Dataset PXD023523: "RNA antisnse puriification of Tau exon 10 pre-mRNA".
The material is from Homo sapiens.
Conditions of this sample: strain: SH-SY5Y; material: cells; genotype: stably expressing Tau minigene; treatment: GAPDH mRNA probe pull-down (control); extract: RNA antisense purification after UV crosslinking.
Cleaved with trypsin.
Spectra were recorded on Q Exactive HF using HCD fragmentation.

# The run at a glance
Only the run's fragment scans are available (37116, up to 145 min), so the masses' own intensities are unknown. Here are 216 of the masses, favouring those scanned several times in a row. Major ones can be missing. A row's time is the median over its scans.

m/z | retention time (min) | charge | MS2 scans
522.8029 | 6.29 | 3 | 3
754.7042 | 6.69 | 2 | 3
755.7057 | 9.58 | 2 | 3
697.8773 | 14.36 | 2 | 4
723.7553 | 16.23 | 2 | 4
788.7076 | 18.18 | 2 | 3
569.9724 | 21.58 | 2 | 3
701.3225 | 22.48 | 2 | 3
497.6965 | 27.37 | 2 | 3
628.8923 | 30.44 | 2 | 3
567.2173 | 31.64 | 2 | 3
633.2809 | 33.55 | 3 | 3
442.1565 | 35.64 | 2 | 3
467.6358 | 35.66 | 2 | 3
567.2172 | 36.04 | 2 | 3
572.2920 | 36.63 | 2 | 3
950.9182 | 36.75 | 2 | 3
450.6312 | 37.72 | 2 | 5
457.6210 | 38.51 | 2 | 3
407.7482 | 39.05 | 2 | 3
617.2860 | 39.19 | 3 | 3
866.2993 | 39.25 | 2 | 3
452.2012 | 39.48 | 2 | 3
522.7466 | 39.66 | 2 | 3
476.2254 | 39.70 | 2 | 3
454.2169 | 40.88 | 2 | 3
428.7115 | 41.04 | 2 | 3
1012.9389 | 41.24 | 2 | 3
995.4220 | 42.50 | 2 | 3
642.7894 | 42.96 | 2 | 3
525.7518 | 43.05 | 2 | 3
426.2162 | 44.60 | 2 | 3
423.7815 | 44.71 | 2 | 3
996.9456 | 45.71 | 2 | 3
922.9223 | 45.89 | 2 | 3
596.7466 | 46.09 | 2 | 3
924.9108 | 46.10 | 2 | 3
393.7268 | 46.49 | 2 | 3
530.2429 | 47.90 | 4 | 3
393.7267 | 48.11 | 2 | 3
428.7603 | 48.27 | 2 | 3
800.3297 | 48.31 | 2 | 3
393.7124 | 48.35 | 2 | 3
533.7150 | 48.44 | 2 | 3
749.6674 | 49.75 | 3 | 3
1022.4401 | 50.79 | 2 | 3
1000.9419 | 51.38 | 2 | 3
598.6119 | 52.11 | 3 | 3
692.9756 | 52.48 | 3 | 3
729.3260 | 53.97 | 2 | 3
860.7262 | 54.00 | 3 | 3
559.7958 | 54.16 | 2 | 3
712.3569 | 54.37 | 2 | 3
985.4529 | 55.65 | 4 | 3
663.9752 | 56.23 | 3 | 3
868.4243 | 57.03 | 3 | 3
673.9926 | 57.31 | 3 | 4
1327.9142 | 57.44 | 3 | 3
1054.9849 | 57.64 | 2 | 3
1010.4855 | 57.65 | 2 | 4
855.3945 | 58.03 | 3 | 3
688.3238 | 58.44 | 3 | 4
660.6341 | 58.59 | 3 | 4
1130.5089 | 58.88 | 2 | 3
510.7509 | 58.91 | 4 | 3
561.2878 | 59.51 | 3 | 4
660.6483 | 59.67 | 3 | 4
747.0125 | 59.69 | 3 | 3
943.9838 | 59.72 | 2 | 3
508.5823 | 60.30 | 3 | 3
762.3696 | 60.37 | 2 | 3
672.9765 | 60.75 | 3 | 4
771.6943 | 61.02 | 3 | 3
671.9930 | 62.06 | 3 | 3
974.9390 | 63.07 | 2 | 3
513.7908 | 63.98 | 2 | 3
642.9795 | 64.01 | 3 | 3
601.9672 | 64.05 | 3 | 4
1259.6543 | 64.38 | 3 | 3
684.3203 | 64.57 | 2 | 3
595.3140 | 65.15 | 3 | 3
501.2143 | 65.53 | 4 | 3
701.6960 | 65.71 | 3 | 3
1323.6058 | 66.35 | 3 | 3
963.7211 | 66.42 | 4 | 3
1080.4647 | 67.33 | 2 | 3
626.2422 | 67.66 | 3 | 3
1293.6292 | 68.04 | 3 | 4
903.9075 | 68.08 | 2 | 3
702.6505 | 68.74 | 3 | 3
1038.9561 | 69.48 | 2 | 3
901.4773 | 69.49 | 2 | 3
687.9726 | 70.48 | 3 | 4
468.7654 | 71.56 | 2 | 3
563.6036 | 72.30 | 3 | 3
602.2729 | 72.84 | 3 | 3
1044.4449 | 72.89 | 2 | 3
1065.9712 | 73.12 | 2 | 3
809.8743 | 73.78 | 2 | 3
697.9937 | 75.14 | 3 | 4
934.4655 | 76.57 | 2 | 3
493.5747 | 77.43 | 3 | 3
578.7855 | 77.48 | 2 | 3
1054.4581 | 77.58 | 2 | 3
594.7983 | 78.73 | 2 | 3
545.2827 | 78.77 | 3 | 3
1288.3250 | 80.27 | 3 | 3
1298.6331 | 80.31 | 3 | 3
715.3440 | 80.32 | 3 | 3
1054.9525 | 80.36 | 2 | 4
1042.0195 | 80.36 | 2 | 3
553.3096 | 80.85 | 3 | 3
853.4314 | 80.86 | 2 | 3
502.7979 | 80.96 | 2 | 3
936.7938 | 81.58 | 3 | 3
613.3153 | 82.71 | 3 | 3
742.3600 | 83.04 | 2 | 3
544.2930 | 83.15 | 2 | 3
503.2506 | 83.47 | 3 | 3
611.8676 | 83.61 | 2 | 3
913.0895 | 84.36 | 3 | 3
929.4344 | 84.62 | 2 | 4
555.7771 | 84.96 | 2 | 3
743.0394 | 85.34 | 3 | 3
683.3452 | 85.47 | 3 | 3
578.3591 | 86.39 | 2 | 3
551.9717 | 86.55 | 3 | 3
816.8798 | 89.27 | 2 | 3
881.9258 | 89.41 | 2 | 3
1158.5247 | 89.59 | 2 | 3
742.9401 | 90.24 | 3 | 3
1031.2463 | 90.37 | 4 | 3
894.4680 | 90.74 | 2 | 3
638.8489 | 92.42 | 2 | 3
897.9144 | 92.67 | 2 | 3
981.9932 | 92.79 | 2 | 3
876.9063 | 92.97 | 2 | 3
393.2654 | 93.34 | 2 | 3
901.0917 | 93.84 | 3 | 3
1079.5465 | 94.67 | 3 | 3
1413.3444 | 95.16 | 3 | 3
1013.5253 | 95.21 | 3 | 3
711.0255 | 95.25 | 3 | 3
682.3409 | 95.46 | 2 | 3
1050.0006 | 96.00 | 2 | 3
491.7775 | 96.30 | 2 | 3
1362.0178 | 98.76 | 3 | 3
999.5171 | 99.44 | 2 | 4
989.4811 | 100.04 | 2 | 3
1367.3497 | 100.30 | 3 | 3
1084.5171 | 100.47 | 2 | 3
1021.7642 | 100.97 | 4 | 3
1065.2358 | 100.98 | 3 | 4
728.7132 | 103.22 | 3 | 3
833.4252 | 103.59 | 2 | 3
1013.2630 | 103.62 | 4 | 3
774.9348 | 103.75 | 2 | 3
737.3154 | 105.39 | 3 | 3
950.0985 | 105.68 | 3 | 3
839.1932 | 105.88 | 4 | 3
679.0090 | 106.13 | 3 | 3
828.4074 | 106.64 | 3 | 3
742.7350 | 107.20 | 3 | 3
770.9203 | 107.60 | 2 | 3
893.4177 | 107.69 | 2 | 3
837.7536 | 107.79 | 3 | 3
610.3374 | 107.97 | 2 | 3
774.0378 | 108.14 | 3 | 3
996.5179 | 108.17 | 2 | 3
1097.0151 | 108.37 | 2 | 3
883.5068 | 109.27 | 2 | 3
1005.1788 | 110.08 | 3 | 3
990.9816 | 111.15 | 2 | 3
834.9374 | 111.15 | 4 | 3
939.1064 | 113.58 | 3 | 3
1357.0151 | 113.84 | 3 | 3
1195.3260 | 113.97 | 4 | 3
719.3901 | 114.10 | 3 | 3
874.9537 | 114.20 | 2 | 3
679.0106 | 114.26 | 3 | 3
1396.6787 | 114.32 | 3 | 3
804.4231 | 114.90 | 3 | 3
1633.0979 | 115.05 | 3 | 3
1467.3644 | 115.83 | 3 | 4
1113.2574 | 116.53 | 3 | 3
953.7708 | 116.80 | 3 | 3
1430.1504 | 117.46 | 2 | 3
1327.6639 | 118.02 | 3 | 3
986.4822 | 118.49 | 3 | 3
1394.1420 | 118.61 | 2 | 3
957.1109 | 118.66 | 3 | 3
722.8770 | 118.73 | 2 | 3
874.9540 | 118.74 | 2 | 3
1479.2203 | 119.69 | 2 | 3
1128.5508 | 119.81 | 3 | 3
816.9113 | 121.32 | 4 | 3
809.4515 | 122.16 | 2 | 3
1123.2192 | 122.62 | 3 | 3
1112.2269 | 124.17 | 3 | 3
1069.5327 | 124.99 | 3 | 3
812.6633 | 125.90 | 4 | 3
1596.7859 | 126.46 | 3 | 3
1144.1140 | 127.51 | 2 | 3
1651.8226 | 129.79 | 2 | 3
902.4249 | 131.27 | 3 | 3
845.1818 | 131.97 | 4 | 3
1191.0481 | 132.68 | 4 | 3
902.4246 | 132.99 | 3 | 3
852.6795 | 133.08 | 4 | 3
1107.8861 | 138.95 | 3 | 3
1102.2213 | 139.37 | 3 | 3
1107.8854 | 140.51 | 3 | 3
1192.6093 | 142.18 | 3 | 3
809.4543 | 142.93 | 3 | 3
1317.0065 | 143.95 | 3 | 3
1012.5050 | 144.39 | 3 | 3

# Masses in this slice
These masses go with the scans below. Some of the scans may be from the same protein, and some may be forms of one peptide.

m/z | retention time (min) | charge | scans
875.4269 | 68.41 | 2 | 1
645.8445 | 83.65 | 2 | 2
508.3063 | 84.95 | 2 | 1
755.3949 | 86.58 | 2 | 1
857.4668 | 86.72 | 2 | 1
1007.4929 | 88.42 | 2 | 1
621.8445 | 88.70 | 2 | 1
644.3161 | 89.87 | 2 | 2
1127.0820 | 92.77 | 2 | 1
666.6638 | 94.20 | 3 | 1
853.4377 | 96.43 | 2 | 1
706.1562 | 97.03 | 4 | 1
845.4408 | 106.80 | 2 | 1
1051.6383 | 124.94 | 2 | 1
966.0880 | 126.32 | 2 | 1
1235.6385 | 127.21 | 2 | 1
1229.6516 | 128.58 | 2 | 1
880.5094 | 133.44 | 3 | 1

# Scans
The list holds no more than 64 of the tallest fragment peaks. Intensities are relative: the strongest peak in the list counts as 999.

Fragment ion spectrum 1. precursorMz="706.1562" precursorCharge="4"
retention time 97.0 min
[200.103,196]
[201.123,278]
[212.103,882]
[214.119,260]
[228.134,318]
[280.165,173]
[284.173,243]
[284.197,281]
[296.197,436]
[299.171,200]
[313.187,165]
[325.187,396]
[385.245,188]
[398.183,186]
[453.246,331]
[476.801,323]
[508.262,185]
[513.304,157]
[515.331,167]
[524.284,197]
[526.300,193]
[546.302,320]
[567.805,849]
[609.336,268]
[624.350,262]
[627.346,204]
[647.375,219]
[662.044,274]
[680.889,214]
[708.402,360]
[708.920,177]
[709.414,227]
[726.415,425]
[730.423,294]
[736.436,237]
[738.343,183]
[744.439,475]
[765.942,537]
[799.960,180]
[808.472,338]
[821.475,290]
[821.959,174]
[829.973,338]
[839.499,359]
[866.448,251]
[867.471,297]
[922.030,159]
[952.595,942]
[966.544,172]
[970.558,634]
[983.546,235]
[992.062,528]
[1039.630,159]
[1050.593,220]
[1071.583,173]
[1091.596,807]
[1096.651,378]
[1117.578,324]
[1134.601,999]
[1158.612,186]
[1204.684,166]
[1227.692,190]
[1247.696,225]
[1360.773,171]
Proposed peptide: VTIAQGGVLPNIQAVLLPK[Carbamyl]KTESHHK [high]
From: Histone H2A type 1-D (H2AC7, P20671) (or a close relative)
Peak assignments: 1134.601 y9, 212.103 internal PN, 567.805 y9(2+), 765.942 y13(2+), 992.062 y17(2+), 296.197 b3-H2O, 726.415 b8, 325.187 internal LPN, 708.402 b8-H2O, 839.499 b9, 829.973 y14(2+), 453.246 internal PNIQ, 1117.578 y9-NH3, 228.134 internal NI, 730.423 y12(2+), 284.197 internal AVL, 201.123 b2, 609.336 b7-H2O, 624.350 y10(2+), 214.119 internal GGV, 866.448 y7, 284.173 y2, 983.546 y17-NH3(2+), 1247.696 y10, 1050.593 b11, 680.889 y11(2+), 627.346 b7, 299.171 internal QAV, 524.284 internal PNIQA, 200.103 internal AQ, 385.245 b4, 508.262 y4, 1360.773 y11, 313.187 internal IAQ, 513.304 b5

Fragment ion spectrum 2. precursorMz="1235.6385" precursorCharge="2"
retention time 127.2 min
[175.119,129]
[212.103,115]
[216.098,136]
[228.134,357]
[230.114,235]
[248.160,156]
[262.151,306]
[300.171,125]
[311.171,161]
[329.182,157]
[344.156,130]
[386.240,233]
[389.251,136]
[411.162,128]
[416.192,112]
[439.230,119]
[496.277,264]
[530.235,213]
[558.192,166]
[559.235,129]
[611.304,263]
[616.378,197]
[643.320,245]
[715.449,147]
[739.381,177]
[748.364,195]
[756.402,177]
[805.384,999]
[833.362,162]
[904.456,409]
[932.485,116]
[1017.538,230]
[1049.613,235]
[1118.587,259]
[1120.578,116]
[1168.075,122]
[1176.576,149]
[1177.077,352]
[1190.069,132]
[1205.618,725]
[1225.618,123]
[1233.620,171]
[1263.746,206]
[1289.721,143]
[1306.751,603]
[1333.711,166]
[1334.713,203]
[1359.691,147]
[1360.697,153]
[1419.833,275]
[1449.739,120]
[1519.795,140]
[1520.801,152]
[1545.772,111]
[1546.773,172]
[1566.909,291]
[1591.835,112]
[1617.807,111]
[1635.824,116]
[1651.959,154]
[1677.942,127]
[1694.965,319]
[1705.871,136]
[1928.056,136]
Proposed peptide: EAGGNM[Oxidation]SIQFLGTVYK[Carbamyl]VNILTR [very low]
From: Propionyl-CoA carboxylase alpha chain, mitochondrial (PCCA, P05165), if the peptide is right
Peak assignments: 1306.751 y11, 1694.965 y14, 1566.909 y13, 1419.833 y12, 1049.613 y8, 230.114 a3, 616.378 y5, 311.171 internal SIQ-H2O, 329.182 internal SIQ, 715.449 y6, 1289.721 y11-NH3, 389.251 y3, 175.119 y1, 411.162 b5-H2O, 1677.942 y14-NH3

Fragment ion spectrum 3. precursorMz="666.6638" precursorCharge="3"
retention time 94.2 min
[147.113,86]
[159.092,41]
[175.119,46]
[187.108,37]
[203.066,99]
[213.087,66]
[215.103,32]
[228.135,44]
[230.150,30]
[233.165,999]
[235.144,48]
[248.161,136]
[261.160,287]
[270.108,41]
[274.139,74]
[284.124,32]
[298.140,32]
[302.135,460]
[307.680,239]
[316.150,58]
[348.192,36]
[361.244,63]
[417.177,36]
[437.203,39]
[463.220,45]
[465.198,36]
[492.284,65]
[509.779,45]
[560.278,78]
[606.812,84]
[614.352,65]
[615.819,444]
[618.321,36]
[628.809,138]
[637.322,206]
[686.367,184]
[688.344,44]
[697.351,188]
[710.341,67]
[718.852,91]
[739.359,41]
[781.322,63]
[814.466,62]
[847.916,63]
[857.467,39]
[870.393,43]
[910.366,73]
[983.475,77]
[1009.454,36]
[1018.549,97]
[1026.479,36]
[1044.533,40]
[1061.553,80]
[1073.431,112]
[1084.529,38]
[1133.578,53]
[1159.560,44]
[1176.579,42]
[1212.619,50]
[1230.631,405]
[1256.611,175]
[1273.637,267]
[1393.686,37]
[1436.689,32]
Proposed peptide: FLSDVYPDGFK[Carbamyl]GHMLTK [very low]
From: Propionyl-CoA carboxylase alpha chain, mitochondrial (PCCA, P05165), if the peptide is right
Peak assignments: 233.165 a2, 302.135 internal SDV, 261.160 b2, 1273.637 y11, 637.322 y11(2+), 686.367 y6, 1256.611 y11-NH3, 628.809 y11-NH3(2+), 248.161 y2, 203.066 internal SD, 718.852 y12(2+), 147.113 y1, 1061.553 y9, 710.341 y12-NH3(2+), 213.087 internal PD, 492.284 y4, 361.244 y3, 316.150 internal LSD, 463.220 b4, 1159.560 y10-NH3, 1176.579 y10, 270.108 internal PDG, 1044.533 y9-NH3, 857.467 y7, 187.108 internal DV-CO, 348.192 b3, 465.198 internal SDVY, 417.177 internal PDGF, 1436.689 y12, 284.124 internal SDV-H2O, 215.103 internal DV, 298.140 internal LSD-H2O, 230.150 y2-H2O

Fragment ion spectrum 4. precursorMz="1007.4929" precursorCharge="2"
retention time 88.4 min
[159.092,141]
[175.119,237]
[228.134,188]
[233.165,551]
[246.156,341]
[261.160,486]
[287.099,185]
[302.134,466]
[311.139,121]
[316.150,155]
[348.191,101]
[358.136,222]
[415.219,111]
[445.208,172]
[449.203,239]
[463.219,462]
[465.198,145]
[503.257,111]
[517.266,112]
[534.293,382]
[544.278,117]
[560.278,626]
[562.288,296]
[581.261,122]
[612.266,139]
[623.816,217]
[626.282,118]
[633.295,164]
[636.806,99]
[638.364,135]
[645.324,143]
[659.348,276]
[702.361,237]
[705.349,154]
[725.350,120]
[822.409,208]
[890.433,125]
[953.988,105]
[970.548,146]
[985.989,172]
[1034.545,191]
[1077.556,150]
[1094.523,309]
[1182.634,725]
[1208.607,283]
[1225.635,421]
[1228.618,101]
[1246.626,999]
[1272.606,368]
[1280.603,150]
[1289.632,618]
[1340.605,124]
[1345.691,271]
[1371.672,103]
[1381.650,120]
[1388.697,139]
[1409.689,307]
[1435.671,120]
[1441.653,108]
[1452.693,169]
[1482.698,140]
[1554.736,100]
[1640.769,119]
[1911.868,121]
Proposed peptide: FLSDVYPDGFK[Carbamyl]GHM[Oxidation]LTK [moderate]
From: Propionyl-CoA carboxylase alpha chain, mitochondrial (PCCA, P05165), if the peptide is right
Peak assignments: 1289.632 y11, 233.165 a2, 261.160 b2, 302.134 internal SDV, 463.219 b4, 1225.635 y11-CH4SO, 534.293 a5, 1272.606 y11-NH3, 562.288 b5, 702.361 y6, 822.409 b7, 445.208 b4-H2O, 1452.693 y12, 316.150 internal LSD, 1077.556 y9, 465.198 internal SDVY, 645.324 y11(2+), 1388.697 y12-CH4SO, 638.364 y6-CH4SO, 1435.671 y12-NH3, 725.350 b6, 544.278 b5-H2O, 415.219 internal LSDV, 348.191 b3, 636.806 y11-NH3(2+)

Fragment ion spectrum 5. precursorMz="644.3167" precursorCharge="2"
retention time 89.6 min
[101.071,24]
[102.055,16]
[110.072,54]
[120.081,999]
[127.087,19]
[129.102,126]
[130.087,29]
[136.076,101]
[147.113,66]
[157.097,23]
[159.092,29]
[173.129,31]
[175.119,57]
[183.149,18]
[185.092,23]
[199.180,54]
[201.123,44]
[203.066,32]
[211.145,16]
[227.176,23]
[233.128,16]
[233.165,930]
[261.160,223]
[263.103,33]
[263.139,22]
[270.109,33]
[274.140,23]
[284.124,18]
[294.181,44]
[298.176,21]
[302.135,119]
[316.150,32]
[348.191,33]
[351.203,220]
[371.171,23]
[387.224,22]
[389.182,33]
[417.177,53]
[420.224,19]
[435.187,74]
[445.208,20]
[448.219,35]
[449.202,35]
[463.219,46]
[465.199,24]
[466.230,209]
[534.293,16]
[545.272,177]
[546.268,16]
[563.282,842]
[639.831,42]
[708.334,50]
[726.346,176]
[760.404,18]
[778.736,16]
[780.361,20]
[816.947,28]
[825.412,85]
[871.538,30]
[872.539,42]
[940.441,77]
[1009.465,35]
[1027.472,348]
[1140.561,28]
Proposed peptide: FLSDVYPDGFK [very high]
From: Propionyl-CoA carboxylase alpha chain, mitochondrial (PCCA, P05165)
Peak assignments: 120.081 Imm-F, 233.165 a2, 563.282 y5, 1027.472 y9, 261.160 b2, 351.203 y3, 466.230 y4, 545.272 y5-H2O, 726.346 y6, 129.102 y1-H2O, 302.135 internal SDV, 136.076 Imm-Y, 825.412 y7, 940.441 y8, 147.113 y1, 417.177 internal PDGF, 708.334 y6-H2O, 463.219 b4, 294.181 y2, 201.123 internal LS, 1009.465 y9-H2O, 448.219 y4-H2O, 449.202 y4-NH3, 348.191 b3, 270.109 internal PDG, 316.150 internal LSD, 203.066 internal SD, 173.129 internal LS-CO, 130.087 y1-NH3, 1140.561 y10, 465.199 internal SDVY, 263.139 internal VY, 445.208 b4-H2O, 284.124 internal SDV-H2O

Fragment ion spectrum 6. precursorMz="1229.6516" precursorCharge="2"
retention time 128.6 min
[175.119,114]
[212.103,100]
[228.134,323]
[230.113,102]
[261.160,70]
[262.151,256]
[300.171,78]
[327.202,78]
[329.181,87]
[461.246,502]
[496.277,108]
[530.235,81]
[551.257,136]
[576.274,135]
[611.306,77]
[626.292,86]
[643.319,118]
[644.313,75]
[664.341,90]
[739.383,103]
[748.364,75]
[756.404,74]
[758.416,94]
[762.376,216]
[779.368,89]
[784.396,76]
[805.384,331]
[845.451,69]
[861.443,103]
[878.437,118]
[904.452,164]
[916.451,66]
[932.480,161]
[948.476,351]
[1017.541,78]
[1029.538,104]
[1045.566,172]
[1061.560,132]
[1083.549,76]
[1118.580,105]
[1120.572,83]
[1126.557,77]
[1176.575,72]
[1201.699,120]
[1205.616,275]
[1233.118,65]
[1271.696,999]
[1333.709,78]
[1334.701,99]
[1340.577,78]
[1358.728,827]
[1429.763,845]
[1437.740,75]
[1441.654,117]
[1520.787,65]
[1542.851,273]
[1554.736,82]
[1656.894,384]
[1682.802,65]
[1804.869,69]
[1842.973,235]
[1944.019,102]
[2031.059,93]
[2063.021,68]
Proposed peptide: LNVTSTWNLASPLLSVSVDGTQR [very high]
From: Propionyl-CoA carboxylase alpha chain, mitochondrial (PCCA, P05165)
Peak assignments: 1271.696 y12, 1429.763 y14, 1358.728 y13, 461.246 y4, 1656.894 y16, 948.476 y9, 228.134 b2, 1542.851 y15, 1842.973 y17, 762.376 y7, 576.274 y5, 1061.560 y10, 175.119 y1, 1029.538 b9, 861.443 y8, 1944.019 y18, 230.113 internal TQ, 212.103 internal TQ-H2O, 2031.059 y19, 327.202 b3, 1083.549 b10-NH3, 784.396 b7-H2O, 916.451 b8

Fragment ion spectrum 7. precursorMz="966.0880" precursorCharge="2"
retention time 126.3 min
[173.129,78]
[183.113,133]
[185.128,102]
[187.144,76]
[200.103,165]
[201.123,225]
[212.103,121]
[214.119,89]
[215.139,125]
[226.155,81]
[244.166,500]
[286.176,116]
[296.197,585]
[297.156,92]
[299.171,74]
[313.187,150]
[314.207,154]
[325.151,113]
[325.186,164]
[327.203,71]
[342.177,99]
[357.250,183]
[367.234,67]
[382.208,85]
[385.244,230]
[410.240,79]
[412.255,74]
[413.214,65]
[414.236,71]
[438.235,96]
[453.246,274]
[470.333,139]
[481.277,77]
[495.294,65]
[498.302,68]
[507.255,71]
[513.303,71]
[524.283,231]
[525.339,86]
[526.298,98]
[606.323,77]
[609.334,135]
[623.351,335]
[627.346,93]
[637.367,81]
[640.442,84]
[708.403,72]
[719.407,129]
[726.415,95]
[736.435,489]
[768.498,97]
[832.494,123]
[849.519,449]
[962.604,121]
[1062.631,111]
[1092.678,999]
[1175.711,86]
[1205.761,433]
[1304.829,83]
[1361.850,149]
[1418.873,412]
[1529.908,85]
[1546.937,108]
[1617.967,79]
Relative to scan 1, this peptide measures about 890.43 Da lighter. The peaks in common include scan 1's b2, b4, b5, b7 and b8. Shifted by that mass: that scan's y9 to 244.166 (y2 here), y11 to 470.333 (y4 here).
Proposed peptide: VTIAQGGVLPNIQAVLLPK [very high]
From: Histone H2A type 1-D (H2AC7, P20671) (or a close relative)
Peak assignments: 1092.678 y10, 296.197 b3-H2O, 244.166 y2, 1205.761 y11, 1418.873 y14, 623.351 internal PNIQAV, 453.246 internal PNIQ, 524.283 internal PNIQA, 385.244 b4, 201.123 b2, 357.250 y3, 200.103 internal AQ, 325.186 internal LPN, 314.207 b3, 313.187 internal IAQ, 1361.850 y13, 470.333 y4, 609.334 b7-H2O, 183.113 b2-H2O, 215.139 internal TI, 212.103 internal PN, 286.176 internal TIA, 1546.937 y15, 185.128 internal IA, 342.177 internal QGGV, 768.498 y7, 726.415 b8, 627.346 b7, 214.119 internal GGV, 1529.908 y15-NH3, 640.442 y6, 1304.829 y12, 226.155 y2-H2O, 1617.967 y16, 173.129 a2, 187.144 internal TI-CO, 299.171 internal QAV, 412.255 internal IQAV, 708.403 b8-H2O, 327.203 internal GGVL, 513.303 b5, 414.236 internal TIAQ, 367.234 b4-H2O, 495.294 b5-H2O

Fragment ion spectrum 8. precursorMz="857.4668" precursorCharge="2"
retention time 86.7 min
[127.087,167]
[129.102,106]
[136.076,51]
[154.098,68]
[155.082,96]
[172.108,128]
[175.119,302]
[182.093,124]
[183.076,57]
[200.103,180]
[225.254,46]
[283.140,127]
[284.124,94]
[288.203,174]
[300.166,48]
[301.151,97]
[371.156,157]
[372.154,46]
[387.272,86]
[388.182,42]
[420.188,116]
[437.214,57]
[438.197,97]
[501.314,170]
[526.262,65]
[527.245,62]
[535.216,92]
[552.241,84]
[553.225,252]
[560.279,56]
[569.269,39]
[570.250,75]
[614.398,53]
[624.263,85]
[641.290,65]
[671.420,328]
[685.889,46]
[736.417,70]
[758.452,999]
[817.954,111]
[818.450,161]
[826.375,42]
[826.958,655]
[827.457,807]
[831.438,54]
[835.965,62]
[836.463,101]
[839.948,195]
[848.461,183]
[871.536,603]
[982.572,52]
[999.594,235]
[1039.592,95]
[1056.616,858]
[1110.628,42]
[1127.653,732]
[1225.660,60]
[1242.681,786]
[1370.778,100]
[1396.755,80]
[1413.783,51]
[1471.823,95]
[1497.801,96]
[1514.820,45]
Proposed peptide: QATK[Carbamyl]DAGQISGLNVLR [high]
From: Stress-70 protein, mitochondrial (HSPA9, P38646)
Peak assignments: 758.452 y7, 1056.616 y10, 1242.681 y12, 1127.653 y11, 871.536 y8, 671.420 y6, 175.119 y1, 999.594 y9, 848.461 p-H2O(2+), 200.103 b2, 288.203 y2, 501.314 y4, 172.108 a2, 283.140 b3-H2O, 182.093 b2-H2O, 301.151 b3, 1497.801 y14-NH3, 1039.592 y10-NH3, 284.124 b3-NH3, 387.272 y3, 1396.755 y13-NH3, 570.250 b5-NH3, 641.290 b6-NH3, 1225.660 y12-NH3, 183.076 b2-NH3, 614.398 y5, 982.572 y9-NH3, 1413.783 y13, 372.154 internal DAGQ, 1514.820 y14, 388.182 internal TK[Carbamyl]D, 1110.628 y11-NH3, 826.375 b8-NH3, 569.269 b5-H2O

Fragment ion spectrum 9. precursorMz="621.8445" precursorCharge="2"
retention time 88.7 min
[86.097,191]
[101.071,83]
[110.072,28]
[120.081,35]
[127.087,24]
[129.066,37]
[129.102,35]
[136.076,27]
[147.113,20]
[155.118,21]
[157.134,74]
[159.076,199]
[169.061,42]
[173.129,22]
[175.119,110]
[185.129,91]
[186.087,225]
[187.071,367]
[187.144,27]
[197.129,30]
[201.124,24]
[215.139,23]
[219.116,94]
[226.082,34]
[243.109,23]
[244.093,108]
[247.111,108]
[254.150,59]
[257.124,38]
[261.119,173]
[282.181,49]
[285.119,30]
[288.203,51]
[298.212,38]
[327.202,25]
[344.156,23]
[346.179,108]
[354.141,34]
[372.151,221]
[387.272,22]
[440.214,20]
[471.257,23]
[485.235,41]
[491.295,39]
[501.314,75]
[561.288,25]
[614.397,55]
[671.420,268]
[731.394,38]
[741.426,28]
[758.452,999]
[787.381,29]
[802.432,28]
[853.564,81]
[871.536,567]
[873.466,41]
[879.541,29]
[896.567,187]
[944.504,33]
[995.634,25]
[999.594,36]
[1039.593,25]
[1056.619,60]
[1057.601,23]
Relative to scan 8, the neutral mass is about 471.24 Da lighter. Recurring here: scan 8's y3, y4, y5, y6, y7, y8, y9 and y10.
Proposed peptide: DAGQISGLNVLR [very high]
From: Stress-70 protein, mitochondrial (HSPA9, P38646)
Peak assignments: 758.452 y7, 871.536 y8, 187.071 b2, 671.420 y6, 186.087 internal GQ, 372.151 b4, 159.076 a2, 86.097 Imm-L/I, 175.119 y1, 244.093 b3, 101.071 Imm-Q, 501.314 y4, 1056.619 y10, 614.397 y5, 288.203 y2, 169.061 b2-H2O, 485.235 b5, 491.295 y9-H2O(2+), 257.124 internal AGQ, 129.066 internal AG, 999.594 y9, 226.082 b3-H2O, 354.141 b4-H2O, 741.426 y7-NH3, 327.202 internal LNV, 1039.593 y10-NH3, 201.124 internal IS, 344.156 a4, 173.129 internal IS-CO, 387.272 y3

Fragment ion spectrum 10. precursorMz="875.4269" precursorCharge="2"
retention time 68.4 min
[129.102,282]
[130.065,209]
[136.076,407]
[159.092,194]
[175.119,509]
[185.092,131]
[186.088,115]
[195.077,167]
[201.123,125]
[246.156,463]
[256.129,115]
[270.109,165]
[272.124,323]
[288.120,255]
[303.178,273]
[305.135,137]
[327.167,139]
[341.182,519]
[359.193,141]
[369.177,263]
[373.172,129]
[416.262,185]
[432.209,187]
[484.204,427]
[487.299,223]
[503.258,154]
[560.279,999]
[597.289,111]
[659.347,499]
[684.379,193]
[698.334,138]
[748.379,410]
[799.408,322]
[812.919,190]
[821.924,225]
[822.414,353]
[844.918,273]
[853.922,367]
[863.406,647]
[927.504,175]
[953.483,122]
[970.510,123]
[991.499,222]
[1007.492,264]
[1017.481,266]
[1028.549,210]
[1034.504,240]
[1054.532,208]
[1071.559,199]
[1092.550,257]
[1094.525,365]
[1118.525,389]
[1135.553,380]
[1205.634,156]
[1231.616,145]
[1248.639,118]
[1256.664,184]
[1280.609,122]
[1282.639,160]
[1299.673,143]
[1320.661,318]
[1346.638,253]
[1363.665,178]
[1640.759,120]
Proposed peptide: ETGVDLTK[Carbamyl]DNM[Oxidation]ALQR [high]
From: Stress-70 protein, mitochondrial (HSPA9, P38646)
Peak assignments: 863.406 y7, 175.119 y1, 484.204 b5-H2O, 748.379 y6, 1118.525 y9-NH3, 1135.553 y9, 272.124 internal GVD, 799.408 y7-CH4SO, 303.178 y2, 1017.481 y8-NH3, 369.177 b4-H2O, 288.120 b3, 1346.638 y11-NH3, 1034.504 y8, 487.299 y4, 1071.559 y9-CH4SO, 684.379 y6-CH4SO, 432.209 y7(2+), 416.262 y3, 1363.665 y11, 270.109 b3-H2O, 1231.616 y10-NH3, 1299.673 y11-CH4SO, 698.334 b7-H2O, 373.172 internal TGVD, 970.510 y8-CH4SO, 1248.639 y10, 597.289 b6-H2O

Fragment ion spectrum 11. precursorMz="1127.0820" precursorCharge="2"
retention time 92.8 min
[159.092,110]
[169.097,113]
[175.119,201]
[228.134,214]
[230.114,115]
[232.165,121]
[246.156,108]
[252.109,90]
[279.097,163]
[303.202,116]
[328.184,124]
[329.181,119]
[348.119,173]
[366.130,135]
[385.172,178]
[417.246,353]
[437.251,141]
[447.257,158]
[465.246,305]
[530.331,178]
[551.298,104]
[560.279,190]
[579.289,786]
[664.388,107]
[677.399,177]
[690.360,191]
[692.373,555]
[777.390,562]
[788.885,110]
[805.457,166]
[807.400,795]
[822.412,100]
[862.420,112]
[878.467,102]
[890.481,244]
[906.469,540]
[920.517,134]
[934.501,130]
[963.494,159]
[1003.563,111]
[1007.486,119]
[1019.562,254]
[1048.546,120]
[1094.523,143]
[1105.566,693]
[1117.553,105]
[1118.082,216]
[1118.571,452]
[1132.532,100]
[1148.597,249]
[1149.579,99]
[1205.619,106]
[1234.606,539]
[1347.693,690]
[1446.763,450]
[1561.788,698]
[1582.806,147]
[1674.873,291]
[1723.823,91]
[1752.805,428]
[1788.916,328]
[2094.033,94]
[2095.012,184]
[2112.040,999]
Proposed peptide: unassigned

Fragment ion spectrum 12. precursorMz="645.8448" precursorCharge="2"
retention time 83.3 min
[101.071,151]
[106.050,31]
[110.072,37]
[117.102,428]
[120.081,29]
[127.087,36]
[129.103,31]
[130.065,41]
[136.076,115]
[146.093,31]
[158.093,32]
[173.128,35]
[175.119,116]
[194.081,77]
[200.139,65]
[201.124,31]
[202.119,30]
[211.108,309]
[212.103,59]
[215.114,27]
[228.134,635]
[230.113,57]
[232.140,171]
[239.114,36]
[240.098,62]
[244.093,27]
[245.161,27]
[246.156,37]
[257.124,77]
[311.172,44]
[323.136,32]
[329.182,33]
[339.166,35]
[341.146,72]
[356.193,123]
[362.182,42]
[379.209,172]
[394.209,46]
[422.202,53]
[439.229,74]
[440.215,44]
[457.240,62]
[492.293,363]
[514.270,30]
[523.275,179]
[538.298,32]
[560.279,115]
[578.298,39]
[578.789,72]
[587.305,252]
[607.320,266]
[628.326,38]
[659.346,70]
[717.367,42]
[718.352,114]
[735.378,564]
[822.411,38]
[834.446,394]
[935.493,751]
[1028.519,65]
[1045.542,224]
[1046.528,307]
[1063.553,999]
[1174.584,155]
Proposed peptide: VQQTVQDLFGR [very high]
From: Stress-70 protein, mitochondrial (HSPA9, P38646)
Peak assignments: 1063.553 y9, 935.493 y8, 228.134 b2, 735.378 y6, 834.446 y7, 492.293 y4, 211.108 b2-NH3, 1046.528 y9-NH3, 607.320 y5, 587.305 y10-H2O(2+), 1045.542 y9-H2O, 523.275 y9-H2O(2+), 379.209 y3, 232.140 y2, 1174.584 y10-NH3, 101.071 Imm-Q, 356.193 b3, 175.119 y1, 718.352 y6-NH3, 257.124 internal QQ, 439.229 b4-H2O, 200.139 a2, 457.240 b4, 212.103 internal QT-H2O, 230.113 internal QT, 311.172 internal QTV-H2O, 440.215 b4-NH3, 362.182 y3-NH3, 717.367 y6-H2O, 173.128 internal TV-CO, 339.166 b3-NH3, 329.182 internal QTV, 538.298 b5-H2O, 158.093 y1-NH3, 201.124 internal TV, 202.119 internal QT-CO, 120.081 Imm-F, 244.093 internal QD, 215.114 y2-NH3

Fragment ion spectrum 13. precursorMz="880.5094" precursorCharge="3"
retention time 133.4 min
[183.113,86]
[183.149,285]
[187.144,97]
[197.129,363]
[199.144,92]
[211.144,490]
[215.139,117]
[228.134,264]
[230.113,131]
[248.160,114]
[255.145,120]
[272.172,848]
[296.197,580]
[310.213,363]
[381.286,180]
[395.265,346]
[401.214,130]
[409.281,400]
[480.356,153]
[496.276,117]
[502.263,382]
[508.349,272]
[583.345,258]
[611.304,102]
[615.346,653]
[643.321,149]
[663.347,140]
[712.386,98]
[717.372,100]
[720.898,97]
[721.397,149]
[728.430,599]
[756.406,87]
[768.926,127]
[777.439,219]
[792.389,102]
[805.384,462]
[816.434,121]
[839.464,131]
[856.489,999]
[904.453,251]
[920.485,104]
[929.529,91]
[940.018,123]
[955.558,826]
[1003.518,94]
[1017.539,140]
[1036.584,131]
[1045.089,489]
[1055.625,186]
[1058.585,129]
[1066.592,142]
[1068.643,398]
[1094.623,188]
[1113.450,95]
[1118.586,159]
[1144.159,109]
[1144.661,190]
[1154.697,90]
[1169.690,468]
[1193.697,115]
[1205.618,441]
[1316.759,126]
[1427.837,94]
Proposed peptide: LPVVVPLHSLDEK[Carbamyl]TLVQILTEPR [high]
From: ATP-dependent clpX-like chaperone, mitochondrial (CLPX, O76031)
Peak assignments: 856.489 y7, 272.172 y2, 955.558 y8, 615.346 y5, 728.430 y6, 296.197 internal PVV, 211.144 b2, 1169.690 y10, 409.281 b4, 1068.643 y9, 502.263 y4, 197.129 internal PV, 310.213 b3, 395.265 internal PVVV, 183.149 a2, 508.349 b5, 228.134 internal VQ, 777.439 b14-H2O(2+), 381.286 a4, 480.356 a5, 1066.592 y18(2+), 663.347 internal PLHSLD, 839.464 y7-NH3, 401.214 y3, 255.145 y2-NH3, 215.139 internal TL, 187.144 internal TL-CO, 199.144 internal VV

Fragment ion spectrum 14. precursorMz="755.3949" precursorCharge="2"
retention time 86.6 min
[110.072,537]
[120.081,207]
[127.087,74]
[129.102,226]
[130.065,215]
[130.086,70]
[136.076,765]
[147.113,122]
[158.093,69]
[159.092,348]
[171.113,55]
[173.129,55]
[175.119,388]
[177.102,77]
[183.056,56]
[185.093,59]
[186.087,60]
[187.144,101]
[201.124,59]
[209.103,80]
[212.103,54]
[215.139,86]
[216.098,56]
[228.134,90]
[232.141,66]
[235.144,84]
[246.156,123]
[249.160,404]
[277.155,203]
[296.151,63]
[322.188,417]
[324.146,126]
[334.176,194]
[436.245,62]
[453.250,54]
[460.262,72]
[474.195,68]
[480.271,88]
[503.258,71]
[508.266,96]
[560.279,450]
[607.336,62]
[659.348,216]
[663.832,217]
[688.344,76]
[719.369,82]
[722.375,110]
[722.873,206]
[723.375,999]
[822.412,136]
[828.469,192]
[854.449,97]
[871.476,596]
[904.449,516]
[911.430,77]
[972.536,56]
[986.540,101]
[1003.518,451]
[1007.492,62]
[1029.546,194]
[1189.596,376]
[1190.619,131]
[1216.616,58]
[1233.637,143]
Proposed peptide: YLGFGTPSNLGK[Carbamyl]GR [high]
From: ATP-dependent clpX-like chaperone, mitochondrial (CLPX, O76031)
Peak assignments: 136.076 Imm-Y, 871.476 y8, 249.160 a2, 175.119 y1, 120.081 Imm-F, 277.155 b2, 334.176 b3, 1029.546 y10, 1233.637 y12, 854.449 y8-NH3, 460.262 y4, 158.093 y1-NH3, 232.141 y2, 436.245 y8(2+), 1216.616 y12-NH3

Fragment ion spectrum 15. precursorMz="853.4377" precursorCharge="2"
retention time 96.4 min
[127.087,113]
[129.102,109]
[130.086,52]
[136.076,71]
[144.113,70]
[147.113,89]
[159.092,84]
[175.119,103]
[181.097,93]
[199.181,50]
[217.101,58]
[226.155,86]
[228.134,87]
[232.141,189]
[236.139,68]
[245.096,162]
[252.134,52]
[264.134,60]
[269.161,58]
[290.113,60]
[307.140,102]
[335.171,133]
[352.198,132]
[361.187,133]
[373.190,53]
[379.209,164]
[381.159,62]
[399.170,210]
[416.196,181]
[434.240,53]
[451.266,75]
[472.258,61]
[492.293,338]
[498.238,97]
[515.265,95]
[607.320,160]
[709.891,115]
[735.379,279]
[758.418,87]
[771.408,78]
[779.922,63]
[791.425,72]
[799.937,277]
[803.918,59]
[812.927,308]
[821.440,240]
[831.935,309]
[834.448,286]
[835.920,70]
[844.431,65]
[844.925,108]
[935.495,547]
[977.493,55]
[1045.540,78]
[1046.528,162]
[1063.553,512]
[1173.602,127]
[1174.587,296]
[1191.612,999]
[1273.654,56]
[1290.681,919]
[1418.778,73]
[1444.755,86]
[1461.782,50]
Relative to scan 12, this peptide measures about 415.19 Da heavier. The peaks in common include scan 12's y2, y3, y4, y5, y6, y7, y8 and y9.
Proposed peptide: M[Oxidation]PK[Carbamyl]VQQTVQDLFGR [high]
From: Stress-70 protein, mitochondrial (HSPA9, P38646)
Peak assignments: 1191.612 y10, 1290.681 y11, 935.495 y8, 1063.553 y9, 492.293 y4, 1174.587 y10-NH3, 834.448 y7, 735.379 y6, 821.440 p-CH4SO(2+), 399.170 b3-NH3, 232.141 y2, 416.196 b3, 379.209 y3, 1046.528 y9-NH3, 245.096 b2, 607.320 y5, 352.198 b3-CH4SO, 1173.602 y10-H2O, 844.925 p-NH3(2+), 175.119 y1, 498.238 b4-NH3, 515.265 b4, 181.097 b2-CH4SO, 228.134 internal VQ, 1444.755 y12-NH3, 1045.540 y9-H2O, 771.408 y13-NH3(2+), 451.266 b4-CH4SO, 844.431 p-H2O(2+), 779.922 y13(2+), 269.161 internal PK[Carbamyl], 217.101 a2, 1273.654 y11-NH3, 1461.782 y12

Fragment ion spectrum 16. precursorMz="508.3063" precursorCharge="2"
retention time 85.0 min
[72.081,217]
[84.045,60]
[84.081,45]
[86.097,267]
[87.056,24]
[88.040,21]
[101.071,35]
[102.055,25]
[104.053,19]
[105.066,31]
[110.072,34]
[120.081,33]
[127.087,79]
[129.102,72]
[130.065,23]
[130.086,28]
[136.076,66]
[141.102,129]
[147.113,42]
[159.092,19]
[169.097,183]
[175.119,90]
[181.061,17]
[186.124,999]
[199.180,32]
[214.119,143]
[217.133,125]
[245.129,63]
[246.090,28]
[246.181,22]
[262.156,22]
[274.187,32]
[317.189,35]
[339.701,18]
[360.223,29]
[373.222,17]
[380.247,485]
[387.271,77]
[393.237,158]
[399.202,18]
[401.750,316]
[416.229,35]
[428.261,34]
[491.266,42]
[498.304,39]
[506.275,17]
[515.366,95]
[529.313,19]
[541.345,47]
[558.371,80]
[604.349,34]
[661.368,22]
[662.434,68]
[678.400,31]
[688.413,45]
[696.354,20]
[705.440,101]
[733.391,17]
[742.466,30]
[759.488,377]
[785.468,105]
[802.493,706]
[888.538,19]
Proposed peptide: NVPFK[Carbamyl]IVR [high]
From: Stress-70 protein, mitochondrial (HSPA9, P38646)
Peak assignments: 186.124 a2, 802.493 y6, 401.750 y6(2+), 86.097 Imm-L/I, 72.081 Imm-V, 393.237 y6-NH3(2+), 214.119 b2, 217.133 internal PF-CO, 785.468 y6-NH3, 705.440 y5, 175.119 y1, 558.371 y4, 387.271 y3, 245.129 internal PF, 541.345 y4-NH3, 688.413 y5-NH3, 416.229 internal PFK[Carbamyl], 120.081 Imm-F, 274.187 y2, 87.056 a1, 529.313 internal PFK[Carbamyl]I

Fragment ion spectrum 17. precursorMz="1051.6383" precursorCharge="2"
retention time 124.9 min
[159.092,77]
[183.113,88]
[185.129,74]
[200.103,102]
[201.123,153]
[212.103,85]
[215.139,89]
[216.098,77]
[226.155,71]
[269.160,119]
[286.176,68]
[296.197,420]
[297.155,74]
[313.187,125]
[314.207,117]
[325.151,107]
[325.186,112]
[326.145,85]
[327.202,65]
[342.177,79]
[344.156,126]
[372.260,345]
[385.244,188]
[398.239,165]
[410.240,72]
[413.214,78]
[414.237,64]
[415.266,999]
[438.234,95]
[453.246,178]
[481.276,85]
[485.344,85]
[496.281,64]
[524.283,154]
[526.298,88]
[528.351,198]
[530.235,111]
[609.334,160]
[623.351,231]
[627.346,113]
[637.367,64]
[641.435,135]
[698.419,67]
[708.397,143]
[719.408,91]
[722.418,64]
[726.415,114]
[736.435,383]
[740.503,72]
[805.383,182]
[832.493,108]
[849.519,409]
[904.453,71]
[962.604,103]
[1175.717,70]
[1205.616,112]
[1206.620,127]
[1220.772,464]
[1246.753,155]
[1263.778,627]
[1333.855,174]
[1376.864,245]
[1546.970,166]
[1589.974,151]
Relative to scan 1, the neutral mass is about 719.33 Da lighter. Recurring here: that scan's b2, b4, b7 and b8. Shifted by that mass: that scan's y9 to 415.266 (y3 here), y10 to 528.351 (y4 here), y11 to 641.435 (y5 here).
Proposed peptide: VTIAQGGVLPNIQAVLLPK[Carbamyl]K [high]
From: Histone H2A type 1-D (H2AC7, P20671) (or a close relative)
Peak assignments: 415.266 y3, 1263.778 y11, 296.197 b3-H2O, 1376.864 y12, 623.351 internal PNIQAV, 528.351 y4, 385.244 b4, 453.246 internal PNIQ, 398.239 y3-NH3, 609.334 b7-H2O, 1246.753 y11-NH3, 524.283 internal PNIQA, 201.123 b2, 1589.974 y15, 708.397 b8-H2O, 641.435 y5, 313.187 internal IAQ, 269.160 internal PK[Carbamyl], 314.207 b3, 726.415 b8, 627.346 b7, 325.186 internal LPN, 200.103 internal AQ, 215.139 internal TI, 183.113 b2-H2O, 212.103 internal PN, 342.177 internal QGGV, 185.129 internal IA, 740.503 y6, 286.176 internal TIA, 698.419 a8, 327.202 internal GGVL, 496.281 b5-NH3, 414.237 internal TIAQ

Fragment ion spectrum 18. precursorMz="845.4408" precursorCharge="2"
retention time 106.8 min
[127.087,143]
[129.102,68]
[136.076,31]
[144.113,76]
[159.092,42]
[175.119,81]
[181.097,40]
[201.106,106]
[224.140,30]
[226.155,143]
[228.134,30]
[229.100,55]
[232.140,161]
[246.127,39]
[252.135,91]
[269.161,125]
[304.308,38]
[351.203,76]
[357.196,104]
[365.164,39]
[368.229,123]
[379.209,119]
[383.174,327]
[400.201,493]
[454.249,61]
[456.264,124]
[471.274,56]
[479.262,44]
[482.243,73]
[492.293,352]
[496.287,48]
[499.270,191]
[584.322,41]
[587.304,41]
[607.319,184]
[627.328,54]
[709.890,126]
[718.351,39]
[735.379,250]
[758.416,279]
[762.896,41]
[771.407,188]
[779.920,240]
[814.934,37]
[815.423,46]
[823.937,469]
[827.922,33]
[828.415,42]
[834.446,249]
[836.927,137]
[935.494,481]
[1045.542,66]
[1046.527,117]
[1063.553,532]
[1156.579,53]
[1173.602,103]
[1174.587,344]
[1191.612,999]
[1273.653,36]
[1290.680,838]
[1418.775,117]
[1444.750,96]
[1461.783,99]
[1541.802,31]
Compared with scan 15, the neutral mass is about 15.99 Da lighter. The peaks in common include that scan's y6, y7, y8, y9, y10, y11, y12 and y13(2+). Moved by the same mass: scan 15's b2 to 229.100, b3 to 400.201, b4 to 499.270.
Proposed peptide: MPK[Carbamyl]VQQTVQDLFGR [high]
From: Stress-70 protein, mitochondrial (HSPA9, P38646)
Peak assignments: 1191.612 y10, 1290.680 y11, 1063.553 y9, 400.201 b3, 935.494 y8, 492.293 y4, 1174.587 y10-NH3, 383.174 b3-NH3, 735.379 y6, 834.446 y7, 779.920 y13(2+), 499.270 b4, 771.407 y13-NH3(2+), 607.319 y5, 232.140 y2, 836.927 p-NH3(2+), 269.161 internal PK[Carbamyl], 368.229 internal PK[Carbamyl]V, 379.209 y3, 1046.527 y9-NH3, 201.106 a2, 1173.602 y10-H2O, 1461.783 y12, 1444.750 y12-NH3, 175.119 y1, 482.243 b4-NH3, 1045.542 y9-H2O, 471.274 a4, 229.100 b2, 627.328 b5, 496.287 internal PK[Carbamyl]VQ, 587.304 y10-H2O(2+), 718.351 y6-NH3, 1273.653 y11-NH3, 1541.802 y13-NH3, 228.134 internal VQ

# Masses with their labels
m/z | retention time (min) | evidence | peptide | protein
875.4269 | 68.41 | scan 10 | ETGVDLTK[Carbamyl]DNM[Oxidation]ALQR | HSPA9
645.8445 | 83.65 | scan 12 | VQQTVQDLFGR | HSPA9
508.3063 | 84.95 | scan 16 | NVPFK[Carbamyl]IVR | HSPA9
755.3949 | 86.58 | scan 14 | YLGFGTPSNLGK[Carbamyl]GR | CLPX
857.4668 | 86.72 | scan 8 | QATK[Carbamyl]DAGQISGLNVLR | HSPA9
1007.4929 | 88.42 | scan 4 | FLSDVYPDGFK[Carbamyl]GHM[Oxidation]LTK (uncertain) | PCCA, if the peptide is right
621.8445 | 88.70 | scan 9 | DAGQISGLNVLR | HSPA9
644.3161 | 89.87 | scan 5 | FLSDVYPDGFK | PCCA
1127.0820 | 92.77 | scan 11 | unknown | -
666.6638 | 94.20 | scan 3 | FLSDVYPDGFK[Carbamyl]GHMLTK (only a guess) | PCCA, if the peptide is right
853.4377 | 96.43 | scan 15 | M[Oxidation]PK[Carbamyl]VQQTVQDLFGR | HSPA9
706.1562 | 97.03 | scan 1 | VTIAQGGVLPNIQAVLLPK[Carbamyl]KTESHHK | H2AC7 (or a close relative)
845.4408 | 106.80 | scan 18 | MPK[Carbamyl]VQQTVQDLFGR | HSPA9
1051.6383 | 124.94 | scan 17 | VTIAQGGVLPNIQAVLLPK[Carbamyl]K | H2AC7 (or a close relative)
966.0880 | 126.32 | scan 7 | VTIAQGGVLPNIQAVLLPK | H2AC7 (or a close relative)
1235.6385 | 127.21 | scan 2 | EAGGNM[Oxidation]SIQFLGTVYK[Carbamyl]VNILTR (only a guess) | PCCA, if the peptide is right
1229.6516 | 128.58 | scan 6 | LNVTSTWNLASPLLSVSVDGTQR | PCCA
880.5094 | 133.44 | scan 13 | LPVVVPLHSLDEK[Carbamyl]TLVQILTEPR | CLPX

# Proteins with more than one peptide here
- Scans 1, 7 and 17: 3 peptides of Histone H2A type 1-D (H2AC7, P20671). These scans cover residues 101-126 of its 130 residues. Each could also come from a close relative.
- Scans 5 and 6: 2 peptides of Propionyl-CoA carboxylase alpha chain, mitochondrial (PCCA, P05165). These scans cover residues 503-513 and 590-612 of its 728 residues. Scans 2, 3 and 4 may belong here too.
- Scans 8, 9, 10, 12, 15, 16 and 18: 6 peptides of Stress-70 protein, mitochondrial (HSPA9, P38646). These scans cover residues 139-146, 203-218, 293-307 and 392-405 of its 679 residues.
- Scans 13 and 14: 2 peptides of ATP-dependent clpX-like chaperone, mitochondrial (CLPX, O76031). These scans cover residues 438-451 and 500-522 of its 633 residues.